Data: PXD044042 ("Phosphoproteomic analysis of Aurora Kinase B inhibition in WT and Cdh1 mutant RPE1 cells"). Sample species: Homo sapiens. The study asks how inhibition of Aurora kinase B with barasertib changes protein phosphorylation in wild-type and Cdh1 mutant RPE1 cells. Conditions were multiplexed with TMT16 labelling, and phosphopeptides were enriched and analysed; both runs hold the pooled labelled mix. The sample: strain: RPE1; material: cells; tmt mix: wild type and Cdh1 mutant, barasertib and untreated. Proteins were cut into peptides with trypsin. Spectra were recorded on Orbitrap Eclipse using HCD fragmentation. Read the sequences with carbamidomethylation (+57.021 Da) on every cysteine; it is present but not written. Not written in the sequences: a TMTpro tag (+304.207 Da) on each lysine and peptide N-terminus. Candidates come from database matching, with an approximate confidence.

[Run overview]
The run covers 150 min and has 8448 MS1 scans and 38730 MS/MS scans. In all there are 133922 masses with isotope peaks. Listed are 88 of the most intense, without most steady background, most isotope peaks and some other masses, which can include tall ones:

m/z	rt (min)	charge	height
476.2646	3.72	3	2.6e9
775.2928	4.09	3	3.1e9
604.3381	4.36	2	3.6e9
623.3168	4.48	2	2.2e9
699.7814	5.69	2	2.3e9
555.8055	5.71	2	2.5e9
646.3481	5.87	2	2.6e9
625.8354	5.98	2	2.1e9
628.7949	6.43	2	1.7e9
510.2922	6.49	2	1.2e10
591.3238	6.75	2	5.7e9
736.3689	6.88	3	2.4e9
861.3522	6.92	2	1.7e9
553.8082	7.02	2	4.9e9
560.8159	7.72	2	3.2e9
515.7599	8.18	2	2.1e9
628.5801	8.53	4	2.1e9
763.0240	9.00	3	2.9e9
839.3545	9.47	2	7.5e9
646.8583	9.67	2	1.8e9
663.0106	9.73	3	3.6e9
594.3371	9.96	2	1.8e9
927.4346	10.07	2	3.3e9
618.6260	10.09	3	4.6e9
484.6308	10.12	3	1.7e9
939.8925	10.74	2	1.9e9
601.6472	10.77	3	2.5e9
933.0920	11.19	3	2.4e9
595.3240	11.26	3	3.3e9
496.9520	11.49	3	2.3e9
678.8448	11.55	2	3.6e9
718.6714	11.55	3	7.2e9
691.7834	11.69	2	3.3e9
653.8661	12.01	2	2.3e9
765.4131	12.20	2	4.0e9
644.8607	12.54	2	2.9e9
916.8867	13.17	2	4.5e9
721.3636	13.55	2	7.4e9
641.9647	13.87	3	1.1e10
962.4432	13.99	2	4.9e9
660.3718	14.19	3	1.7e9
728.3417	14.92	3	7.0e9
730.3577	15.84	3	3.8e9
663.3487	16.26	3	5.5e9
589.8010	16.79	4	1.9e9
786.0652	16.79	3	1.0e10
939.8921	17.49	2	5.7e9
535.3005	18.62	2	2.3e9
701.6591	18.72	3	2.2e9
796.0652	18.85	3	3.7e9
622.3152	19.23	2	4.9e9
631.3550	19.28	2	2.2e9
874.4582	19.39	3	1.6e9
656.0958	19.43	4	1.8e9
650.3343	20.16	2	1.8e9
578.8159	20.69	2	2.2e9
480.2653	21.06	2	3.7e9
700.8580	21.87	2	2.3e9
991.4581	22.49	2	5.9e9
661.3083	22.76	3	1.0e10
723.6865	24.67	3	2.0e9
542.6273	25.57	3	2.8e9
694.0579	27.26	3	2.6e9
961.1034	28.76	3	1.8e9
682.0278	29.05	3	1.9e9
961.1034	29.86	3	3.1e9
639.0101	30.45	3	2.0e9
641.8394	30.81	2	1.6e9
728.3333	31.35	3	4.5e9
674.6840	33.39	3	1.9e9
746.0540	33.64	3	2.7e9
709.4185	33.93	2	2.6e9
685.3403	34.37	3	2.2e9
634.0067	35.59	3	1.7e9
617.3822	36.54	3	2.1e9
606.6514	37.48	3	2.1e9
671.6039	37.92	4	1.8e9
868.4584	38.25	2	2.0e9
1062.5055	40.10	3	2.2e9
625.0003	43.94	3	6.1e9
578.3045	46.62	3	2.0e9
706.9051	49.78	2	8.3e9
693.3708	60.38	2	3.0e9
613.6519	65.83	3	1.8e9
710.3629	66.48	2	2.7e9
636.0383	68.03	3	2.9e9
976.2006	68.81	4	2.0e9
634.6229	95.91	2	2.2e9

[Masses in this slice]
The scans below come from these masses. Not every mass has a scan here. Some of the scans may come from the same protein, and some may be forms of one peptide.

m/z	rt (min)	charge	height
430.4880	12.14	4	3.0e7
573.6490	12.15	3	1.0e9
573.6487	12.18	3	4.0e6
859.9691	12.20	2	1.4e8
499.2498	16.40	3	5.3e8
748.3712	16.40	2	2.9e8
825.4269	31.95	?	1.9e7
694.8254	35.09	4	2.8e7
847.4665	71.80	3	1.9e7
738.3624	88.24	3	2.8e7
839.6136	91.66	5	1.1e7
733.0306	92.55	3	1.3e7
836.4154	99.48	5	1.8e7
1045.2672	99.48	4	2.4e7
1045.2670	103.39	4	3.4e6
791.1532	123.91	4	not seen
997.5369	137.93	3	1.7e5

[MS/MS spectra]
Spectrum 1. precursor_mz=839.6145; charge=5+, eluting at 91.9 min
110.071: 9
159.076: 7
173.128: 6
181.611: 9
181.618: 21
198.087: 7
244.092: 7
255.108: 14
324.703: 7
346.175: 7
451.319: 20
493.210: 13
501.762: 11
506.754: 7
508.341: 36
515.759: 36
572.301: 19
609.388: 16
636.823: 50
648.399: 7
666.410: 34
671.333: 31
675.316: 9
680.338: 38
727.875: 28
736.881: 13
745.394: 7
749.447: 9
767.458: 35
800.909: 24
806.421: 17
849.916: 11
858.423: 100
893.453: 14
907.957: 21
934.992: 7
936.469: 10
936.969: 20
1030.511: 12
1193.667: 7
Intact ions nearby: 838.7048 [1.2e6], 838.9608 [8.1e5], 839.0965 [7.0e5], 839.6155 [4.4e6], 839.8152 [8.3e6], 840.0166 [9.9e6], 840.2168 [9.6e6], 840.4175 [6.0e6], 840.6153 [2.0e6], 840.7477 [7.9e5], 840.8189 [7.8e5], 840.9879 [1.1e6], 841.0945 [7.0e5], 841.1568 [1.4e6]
Peak labels:
451.32: y1 +K
508.34: y2 +G
609.39: y3 +T
666.41: y4 +G
767.46: y5 +T
1193.67: y9
806.42: b5
893.45: b6 +S
1030.51: b7 +H
515.76: b7^2
572.30: b8^2 +L
636.82: b9^2 +E
680.34: b10^2 +S
736.88: b11^2 +L
800.91: b12^2 +Q
858.42: b13^2 +D
907.96: b14^2 +V
936.47: b15^2 +G
648.40: y4-H2O
324.70: y4-H2O^2
749.45: y5-H2O
506.75: b7-H2O^2
671.33: b10-H2O^2
727.88: b11-H2O^2
849.92: b13-NH3^2
159.08: internal SA
244.09: internal QD
346.18: internal PTF
493.21: internal PTFM(ox)
110.07: immonium H
936.97: b15^2 M+1
Best match: GISEDSHLESLQDVGQSAAPTFM(ox)IS(ph)PETVTGTGK
Conf.: likely, 70%
Competing matches: GISEDSHLESLQDVGQS(ph)AAPTFM(ox)ISPETVTGTGK [unlikely, 15%]; GISEDSHLESLQDVGQSAAPT(ph)FM(ox)ISPETVTGTGK [unlikely, 5%]
Same sequence; the site is what is uncertain.
From: Microtubule-associated protein 4 (MAP4, P27816)

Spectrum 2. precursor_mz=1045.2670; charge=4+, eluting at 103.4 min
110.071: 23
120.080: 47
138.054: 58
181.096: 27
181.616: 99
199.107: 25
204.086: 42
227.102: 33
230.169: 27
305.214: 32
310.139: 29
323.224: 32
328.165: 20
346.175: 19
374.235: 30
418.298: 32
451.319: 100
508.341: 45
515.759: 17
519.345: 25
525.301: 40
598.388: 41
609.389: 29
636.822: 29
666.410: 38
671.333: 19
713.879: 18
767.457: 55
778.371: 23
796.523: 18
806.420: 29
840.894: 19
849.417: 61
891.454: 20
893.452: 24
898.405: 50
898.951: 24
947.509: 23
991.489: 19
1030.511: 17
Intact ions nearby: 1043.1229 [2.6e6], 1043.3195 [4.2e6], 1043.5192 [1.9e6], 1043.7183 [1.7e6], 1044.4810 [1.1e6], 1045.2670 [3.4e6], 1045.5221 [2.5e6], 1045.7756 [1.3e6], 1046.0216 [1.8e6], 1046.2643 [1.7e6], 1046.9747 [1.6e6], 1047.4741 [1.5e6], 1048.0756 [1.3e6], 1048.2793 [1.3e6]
Peak labels:
451.32: y1 +K
508.34: y2 +G
609.39: y3 +T
666.41: y4 +G
767.46: y5 +T
806.42: b5
893.45: b6 +S
1030.51: b7 +H
515.76: b7^2
636.82: b9^2 +LE
840.89: b12^2 +S(ph)LQ
898.41: b13^2 +D
671.33: b10-H3PO4^2
849.42: b13-H3PO4^2
898.95: b14-H3PO4^2
991.49: b16-H3PO4^2
181.10: internal PT-H2O
199.11: internal PT
227.10: internal PE
328.17: internal PTF-H2O
346.18: internal PTF
110.07: immonium H
120.08: immonium F
305.21: tag ion
Best match: GISEDSHLES(ph)LQDVGQSAAPTFMISPETVTGTGK
Conf.: probable, 90%
Competing matches: -
From: Microtubule-associated protein 4 (MAP4, P27816)

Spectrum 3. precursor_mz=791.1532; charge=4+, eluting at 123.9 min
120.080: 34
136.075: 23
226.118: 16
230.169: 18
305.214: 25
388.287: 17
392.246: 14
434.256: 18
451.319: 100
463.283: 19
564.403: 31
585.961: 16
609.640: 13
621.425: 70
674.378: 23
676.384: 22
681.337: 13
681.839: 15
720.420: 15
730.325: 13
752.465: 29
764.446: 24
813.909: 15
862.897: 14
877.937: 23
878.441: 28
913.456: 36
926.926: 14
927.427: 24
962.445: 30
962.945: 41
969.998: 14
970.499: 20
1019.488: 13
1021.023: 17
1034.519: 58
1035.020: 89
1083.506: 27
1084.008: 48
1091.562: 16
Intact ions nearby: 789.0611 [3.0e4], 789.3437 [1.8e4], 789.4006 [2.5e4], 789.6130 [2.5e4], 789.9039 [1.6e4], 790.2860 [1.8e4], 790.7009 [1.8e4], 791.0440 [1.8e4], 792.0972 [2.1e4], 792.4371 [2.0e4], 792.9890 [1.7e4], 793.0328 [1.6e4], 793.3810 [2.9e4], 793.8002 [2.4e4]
Peak labels:
451.32: y1 +K
564.40: y2 +L
621.43: y3 +G
752.47: y4 +M
434.26: b1 +E
676.38: b3 +IE
730.33: b9^2
862.90: b12^2 +PPA
926.93: b13^2 +Q
962.45: b14^2 +A
1083.51: b16^2 +LE
681.34: b9-H3PO4^2
813.91: b12-H3PO4^2
877.94: b13-H3PO4^2
913.46: b14-H3PO4^2
970.00: b15-H3PO4^2
1034.52: b16-H3PO4^2
305.21: tag ion
681.84: b9-H3PO4^2 M+1
878.44: b13-H3PO4^2 M+1
927.43: b13^2 M+1
962.95: b14^2 M+1
970.50: b15-H3PO4^2 M+1
1035.02: b16-H3PO4^2 M+1
1084.01: b16^2 M+1
Best match: EIEMAS(ph)EERPPAQALEIMMGLK
Conf.: confident, 99%
Competing matches: -
From: Microtubule-associated protein 4 (MAP4, P27816)

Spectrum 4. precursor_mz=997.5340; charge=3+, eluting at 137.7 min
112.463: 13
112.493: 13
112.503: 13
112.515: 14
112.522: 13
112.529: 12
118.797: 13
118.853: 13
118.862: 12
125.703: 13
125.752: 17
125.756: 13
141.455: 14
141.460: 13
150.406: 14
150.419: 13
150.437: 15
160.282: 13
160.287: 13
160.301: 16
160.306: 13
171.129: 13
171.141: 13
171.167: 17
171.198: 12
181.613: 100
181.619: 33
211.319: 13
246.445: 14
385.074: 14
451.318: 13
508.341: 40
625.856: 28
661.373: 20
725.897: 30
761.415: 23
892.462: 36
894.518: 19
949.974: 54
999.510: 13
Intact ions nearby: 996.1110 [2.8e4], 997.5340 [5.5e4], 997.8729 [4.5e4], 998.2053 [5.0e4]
Peak labels:
451.32: y1 +K
508.34: y2 +G
894.52: y6
625.86: b8^2
661.37: b9^2 +A
725.90: b10^2 +E
761.42: b11^2 +A
892.46: b13^2 +FD
949.97: b14^2 +D
999.51: b15^2 +V
Best match: RDFIATLEAEAFDDVVGETVGK
Conf.: probable, 90%
Competing matches: -
From: Microtubule-associated protein 4 (MAP4, P27816)

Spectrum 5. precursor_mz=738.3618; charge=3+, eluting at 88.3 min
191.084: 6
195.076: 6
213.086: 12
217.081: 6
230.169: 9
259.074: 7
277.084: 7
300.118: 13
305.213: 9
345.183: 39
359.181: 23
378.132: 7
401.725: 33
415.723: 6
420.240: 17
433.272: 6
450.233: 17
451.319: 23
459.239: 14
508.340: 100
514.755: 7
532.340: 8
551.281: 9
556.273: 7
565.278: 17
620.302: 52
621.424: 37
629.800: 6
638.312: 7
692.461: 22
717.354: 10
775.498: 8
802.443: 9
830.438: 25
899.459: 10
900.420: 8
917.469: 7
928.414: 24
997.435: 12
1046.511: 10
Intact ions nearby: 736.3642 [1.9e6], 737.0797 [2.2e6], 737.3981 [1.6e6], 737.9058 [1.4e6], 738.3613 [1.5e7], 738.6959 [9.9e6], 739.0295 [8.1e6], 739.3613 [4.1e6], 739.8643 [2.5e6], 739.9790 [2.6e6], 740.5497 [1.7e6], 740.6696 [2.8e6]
Peak labels:
451.32: y1 +K
508.34: y2 +G
621.42: y3 +L
692.46: y4 +A
420.24: b1 +D
551.28: b2 +M
928.41: b5 +S(ph)PL
775.50: y5-CH4SO
620.30: b3-H3PO4
717.35: b4-H3PO4
830.44: b5-H3PO4
917.47: b6-H3PO4
997.44: b6-H2O
1046.51: b7-H3PO4
900.42: a5
217.08: internal SE
259.07: internal EM(ox)-H2O
277.08: internal EM(ox)
378.13: internal TEM(ox)
305.21: tag ion
Best match: DMS(ph)PLSETEM(ox)ALGK
Conf.: confident, 99%
Competing matches: -
From: Microtubule-associated protein 4 (MAP4, P27816)

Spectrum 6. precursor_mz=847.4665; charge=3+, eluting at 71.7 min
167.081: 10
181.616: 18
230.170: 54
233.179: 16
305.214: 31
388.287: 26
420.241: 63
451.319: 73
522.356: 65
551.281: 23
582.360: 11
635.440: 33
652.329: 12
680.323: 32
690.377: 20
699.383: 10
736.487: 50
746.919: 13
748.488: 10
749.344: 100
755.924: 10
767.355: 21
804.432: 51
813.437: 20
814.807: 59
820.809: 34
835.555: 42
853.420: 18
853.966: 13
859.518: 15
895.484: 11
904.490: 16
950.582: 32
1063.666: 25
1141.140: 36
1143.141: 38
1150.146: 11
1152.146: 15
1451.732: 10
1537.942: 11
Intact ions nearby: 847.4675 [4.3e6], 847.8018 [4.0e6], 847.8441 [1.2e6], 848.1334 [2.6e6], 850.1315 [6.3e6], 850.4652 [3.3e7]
Peak labels:
451.32: y1 +K
522.36: y2 +A
635.44: y3 +L
736.49: y4 +T
835.56: y5 +V
950.58: y6 +D
1063.67: y7 +L
748.49: y8^2 +K
420.24: b1 +D
551.28: b2 +M
680.32: b3 +E
767.36: b4 +S
853.42: b9^2
749.34: b4-H2O
690.38: b7-H3PO4^2
746.92: b8-H3PO4^2
804.43: b9-H3PO4^2
853.97: b10-H3PO4^2
904.49: b11-H3PO4^2
652.33: a3
814.81: precursor-H3PO4^3
305.21: tag ion
Best match: DMESPT(ph)KLDVTLAK
Conf.: possible, 55%
Competing matches: DMES(ph)PTKLDVTLAK [possible, 45%]
Same sequence; the site is what is uncertain.
From: Microtubule-associated protein 4 (MAP4, P27816)

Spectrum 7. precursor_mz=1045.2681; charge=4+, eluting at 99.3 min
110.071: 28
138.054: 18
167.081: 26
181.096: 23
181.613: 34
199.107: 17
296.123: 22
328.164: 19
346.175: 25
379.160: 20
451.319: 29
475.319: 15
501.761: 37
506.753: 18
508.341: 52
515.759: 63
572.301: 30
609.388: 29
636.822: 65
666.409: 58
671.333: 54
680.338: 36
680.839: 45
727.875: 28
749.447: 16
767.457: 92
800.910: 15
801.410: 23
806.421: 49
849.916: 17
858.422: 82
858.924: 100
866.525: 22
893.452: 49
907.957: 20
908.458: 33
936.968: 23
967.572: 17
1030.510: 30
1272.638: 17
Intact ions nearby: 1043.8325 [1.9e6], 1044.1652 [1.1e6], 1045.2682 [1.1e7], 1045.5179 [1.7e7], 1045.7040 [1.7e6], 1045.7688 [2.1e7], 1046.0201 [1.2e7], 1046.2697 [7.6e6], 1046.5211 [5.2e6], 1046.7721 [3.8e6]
Same precursor as scan 2, but 4 min earlier. A modification may sit on another residue here, which would move the fragments between the two sites. Shared peaks include that scan's b7, b7^2, b9^2, y1, y2, y3, y4 and y5.
Peak labels:
451.32: y1 +K
508.34: y2 +G
609.39: y3 +T
666.41: y4 +G
767.46: y5 +T
866.53: y6 +V
967.57: y7 +T
680.84: y10^2 +S(ph)PE
475.32: b2 +GI
806.42: b5 +SED
893.45: b6 +S
1030.51: b7 +H
515.76: b7^2
572.30: b8^2 +L
1272.64: b9 +E
636.82: b9^2
680.34: b10^2 +S
800.91: b12^2 +LQ
858.42: b13^2 +D
907.96: b14^2 +V
749.45: y5-H2O
506.75: b7-H2O^2
671.33: b10-H2O^2
727.88: b11-H2O^2
849.92: b13-NH3^2
181.10: internal PT-H2O
199.11: internal PT
328.16: internal PTF-H2O
346.18: internal PTF
110.07: immonium H
801.41: b12^2 M+1
858.92: b13^2 M+1
908.46: b14^2 M+1
Best match: GISEDSHLESLQDVGQSAAPTFMIS(ph)PETVTGTGK
Conf.: likely, 70%
Competing matches: GISEDSHLESLQDVGQS(ph)AAPTFMISPETVTGTGK [unlikely, 20%]; GISEDSHLESLQDVGQSAAPT(ph)FMISPETVTGTGK [unlikely, 5%]
Same sequence; the site is what is uncertain.
From: Microtubule-associated protein 4 (MAP4, P27816)

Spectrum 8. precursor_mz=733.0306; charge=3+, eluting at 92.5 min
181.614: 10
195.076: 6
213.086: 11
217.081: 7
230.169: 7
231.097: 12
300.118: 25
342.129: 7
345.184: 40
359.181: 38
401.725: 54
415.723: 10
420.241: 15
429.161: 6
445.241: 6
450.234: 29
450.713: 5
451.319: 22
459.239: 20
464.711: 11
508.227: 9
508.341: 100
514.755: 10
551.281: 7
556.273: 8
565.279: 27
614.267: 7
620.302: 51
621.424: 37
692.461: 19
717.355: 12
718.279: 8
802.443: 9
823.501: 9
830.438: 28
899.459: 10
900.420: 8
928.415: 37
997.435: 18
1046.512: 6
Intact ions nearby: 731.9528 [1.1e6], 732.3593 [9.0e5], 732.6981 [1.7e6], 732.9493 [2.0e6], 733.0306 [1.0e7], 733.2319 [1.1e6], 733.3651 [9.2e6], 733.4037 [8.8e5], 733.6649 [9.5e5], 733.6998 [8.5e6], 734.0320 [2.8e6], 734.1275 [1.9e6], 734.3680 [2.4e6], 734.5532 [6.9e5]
Relative to scan 5, this peptide measures about 15.99 Da lighter. Recurring here: that scan's b1, b2, b5, y1, y2, y3 and y4.
Peak labels:
451.32: y1 +K
508.34: y2 +G
621.42: y3 +L
692.46: y4 +A
823.50: y5 +M
420.24: b1 +D
551.28: b2 +M
718.28: b3 +S(ph)
928.42: b5 +PL
620.30: b3-H3PO4
717.36: b4-H3PO4
830.44: b5-H3PO4
997.44: b6-H2O
1046.51: b7-H3PO4
900.42: a5
213.09: internal ET-H2O
217.08: internal SE
231.10: internal ET
Best match: DMS(ph)PLSETEMALGK
Conf.: confident, 99%
Competing matches: -
From: Microtubule-associated protein 4 (MAP4, P27816)

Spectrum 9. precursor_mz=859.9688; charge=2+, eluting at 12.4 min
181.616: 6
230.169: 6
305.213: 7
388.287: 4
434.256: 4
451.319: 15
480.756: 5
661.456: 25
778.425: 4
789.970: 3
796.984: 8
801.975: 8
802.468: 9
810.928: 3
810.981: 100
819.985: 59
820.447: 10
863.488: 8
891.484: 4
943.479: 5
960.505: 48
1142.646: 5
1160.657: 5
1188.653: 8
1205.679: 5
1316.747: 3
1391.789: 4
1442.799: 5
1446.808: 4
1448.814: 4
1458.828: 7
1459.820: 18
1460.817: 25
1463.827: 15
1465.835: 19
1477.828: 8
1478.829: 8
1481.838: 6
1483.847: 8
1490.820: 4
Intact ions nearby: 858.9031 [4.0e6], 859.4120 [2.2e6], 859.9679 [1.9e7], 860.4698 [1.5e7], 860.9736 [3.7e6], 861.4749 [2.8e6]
Peak labels:
451.32: y1 +K
661.46: y3 +PI
434.26: b1 +E
820.45: b4 +TER
891.48: b5 +A
960.51: b6-H3PO4
480.76: b6-H3PO4^2
863.49: a5
810.98: precursor-H3PO4^2
305.21: tag ion
Best match: ETERAS(ph)PIK
Conf.: confident, 99%
Competing matches: -
From: Microtubule-associated protein 4 (MAP4, P27816)

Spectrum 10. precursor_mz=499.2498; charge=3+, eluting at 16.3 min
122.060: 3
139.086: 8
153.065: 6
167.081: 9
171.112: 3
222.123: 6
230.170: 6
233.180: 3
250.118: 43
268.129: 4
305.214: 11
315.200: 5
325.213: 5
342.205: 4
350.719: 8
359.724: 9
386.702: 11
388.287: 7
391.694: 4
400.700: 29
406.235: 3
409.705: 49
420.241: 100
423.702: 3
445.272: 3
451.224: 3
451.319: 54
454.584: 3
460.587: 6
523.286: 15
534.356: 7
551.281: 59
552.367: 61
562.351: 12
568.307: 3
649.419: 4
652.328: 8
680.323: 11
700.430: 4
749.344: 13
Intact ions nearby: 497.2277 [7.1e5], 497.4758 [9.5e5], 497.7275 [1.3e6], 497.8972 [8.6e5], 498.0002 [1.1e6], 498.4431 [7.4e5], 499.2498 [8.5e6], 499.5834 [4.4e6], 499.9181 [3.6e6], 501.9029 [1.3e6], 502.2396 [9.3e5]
Peak labels:
451.32: y1 +K
552.37: y2 +T
649.42: y3 +P
325.21: y3^2
420.24: b1 +D
551.28: b2 +M
680.32: b3 +E
534.36: y2-H2O
359.72: y4-H3PO4^2
749.34: b4-H3PO4
523.29: a2
652.33: a3
305.21: tag ion
Best match: DMES(ph)PTK
Conf.: confident, 99%
Competing matches: -
From: Microtubule-associated protein 4 (MAP4, P27816)

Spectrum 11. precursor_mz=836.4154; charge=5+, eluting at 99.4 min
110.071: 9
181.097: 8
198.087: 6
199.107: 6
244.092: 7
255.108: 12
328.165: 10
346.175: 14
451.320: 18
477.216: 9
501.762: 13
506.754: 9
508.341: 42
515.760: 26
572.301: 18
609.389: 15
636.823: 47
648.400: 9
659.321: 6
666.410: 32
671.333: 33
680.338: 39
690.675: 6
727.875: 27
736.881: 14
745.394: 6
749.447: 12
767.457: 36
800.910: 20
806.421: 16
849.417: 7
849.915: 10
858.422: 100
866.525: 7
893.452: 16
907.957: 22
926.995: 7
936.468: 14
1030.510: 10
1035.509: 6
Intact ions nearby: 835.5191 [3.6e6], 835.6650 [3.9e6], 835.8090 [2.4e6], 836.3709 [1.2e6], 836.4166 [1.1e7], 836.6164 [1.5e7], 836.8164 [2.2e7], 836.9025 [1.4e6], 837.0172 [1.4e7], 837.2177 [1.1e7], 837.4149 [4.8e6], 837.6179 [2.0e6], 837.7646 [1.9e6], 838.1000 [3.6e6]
Same neutral mass as scan 2, at another charge, but 4 min earlier. A modification may sit on another residue here, which would move the fragments between the two sites. Recurring here: that scan's b7, b7^2, b9^2, y1, y2, y3, y4 and y5.
Peak labels:
451.32: y1 +K
508.34: y2 +G
609.39: y3 +T
666.41: y4 +G
767.46: y5 +T
866.53: y6 +V
806.42: b5
893.45: b6 +S
1030.51: b7 +H
515.76: b7^2
572.30: b8^2 +L
636.82: b9^2 +E
680.34: b10^2 +S
736.88: b11^2 +L
800.91: b12^2 +Q
858.42: b13^2 +D
907.96: b14^2 +V
936.47: b15^2 +G
648.40: y4-H2O
749.45: y5-H2O
506.75: b7-H2O^2
671.33: b10-H2O^2
727.88: b11-H2O^2
849.42: b13-H2O^2
849.92: b13-NH3^2
1035.51: b17-NH3^2
181.10: internal PT-H2O
199.11: internal PT
244.09: internal QD
328.17: internal PTF-H2O
346.18: internal PTF
477.22: internal PTFM
110.07: immonium H
Best match: GISEDSHLESLQDVGQSAAPTFMIS(ph)PETVTGTGK
Conf.: likely, 65%
Competing matches: GISEDSHLESLQDVGQS(ph)AAPTFMISPETVTGTGK [unlikely, 15%]; GISEDSHLESLQDVGQSAAPTFMISPET(ph)VTGTGK [unlikely, 10%]; GISEDSHLESLQDVGQSAAPT(ph)FMISPETVTGTGK [unlikely, 5%]
Same sequence; the site is what is uncertain.
From: Microtubule-associated protein 4 (MAP4, P27816)

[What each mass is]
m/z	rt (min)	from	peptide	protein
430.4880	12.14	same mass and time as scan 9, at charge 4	ETERAS(ph)PIK	MAP4
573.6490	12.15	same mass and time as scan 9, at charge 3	ETERAS(ph)PIK	MAP4
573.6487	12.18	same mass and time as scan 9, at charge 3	ETERAS(ph)PIK	MAP4
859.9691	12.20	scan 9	ETERAS(ph)PIK	MAP4
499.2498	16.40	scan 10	DMES(ph)PTK	MAP4
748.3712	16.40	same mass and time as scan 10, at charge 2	DMES(ph)PTK	MAP4
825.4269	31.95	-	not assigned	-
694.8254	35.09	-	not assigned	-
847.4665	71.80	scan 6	DMESPT(ph)KLDVTLAK (site uncertain)	MAP4
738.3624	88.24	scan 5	DMS(ph)PLSETEM(ox)ALGK	MAP4
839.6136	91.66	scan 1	GISEDSHLESLQDVGQSAAPTFM(ox)IS(ph)PETVTGTGK (site uncertain)	MAP4
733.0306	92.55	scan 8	DMS(ph)PLSETEMALGK	MAP4
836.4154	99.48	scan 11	GISEDSHLESLQDVGQSAAPTFMIS(ph)PETVTGTGK (site uncertain)	MAP4
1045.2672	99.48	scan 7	GISEDSHLESLQDVGQSAAPTFMIS(ph)PETVTGTGK (site uncertain)	MAP4
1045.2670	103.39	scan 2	GISEDSHLES(ph)LQDVGQSAAPTFMISPETVTGTGK	MAP4
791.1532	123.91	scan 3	EIEMAS(ph)EERPPAQALEIMMGLK	MAP4
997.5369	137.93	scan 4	RDFIATLEAEAFDDVVGETVGK	MAP4

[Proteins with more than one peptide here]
- Scans 1, 2, 3, 4, 5, 6, 7, 8, 9, 10 and 11: 7 peptides of Microtubule-associated protein 4 (MAP4, P27816). These scans cover residues 23-44, 225-246, 277-290, 353-361, 505-518 and 600-633 of its 1152 residues.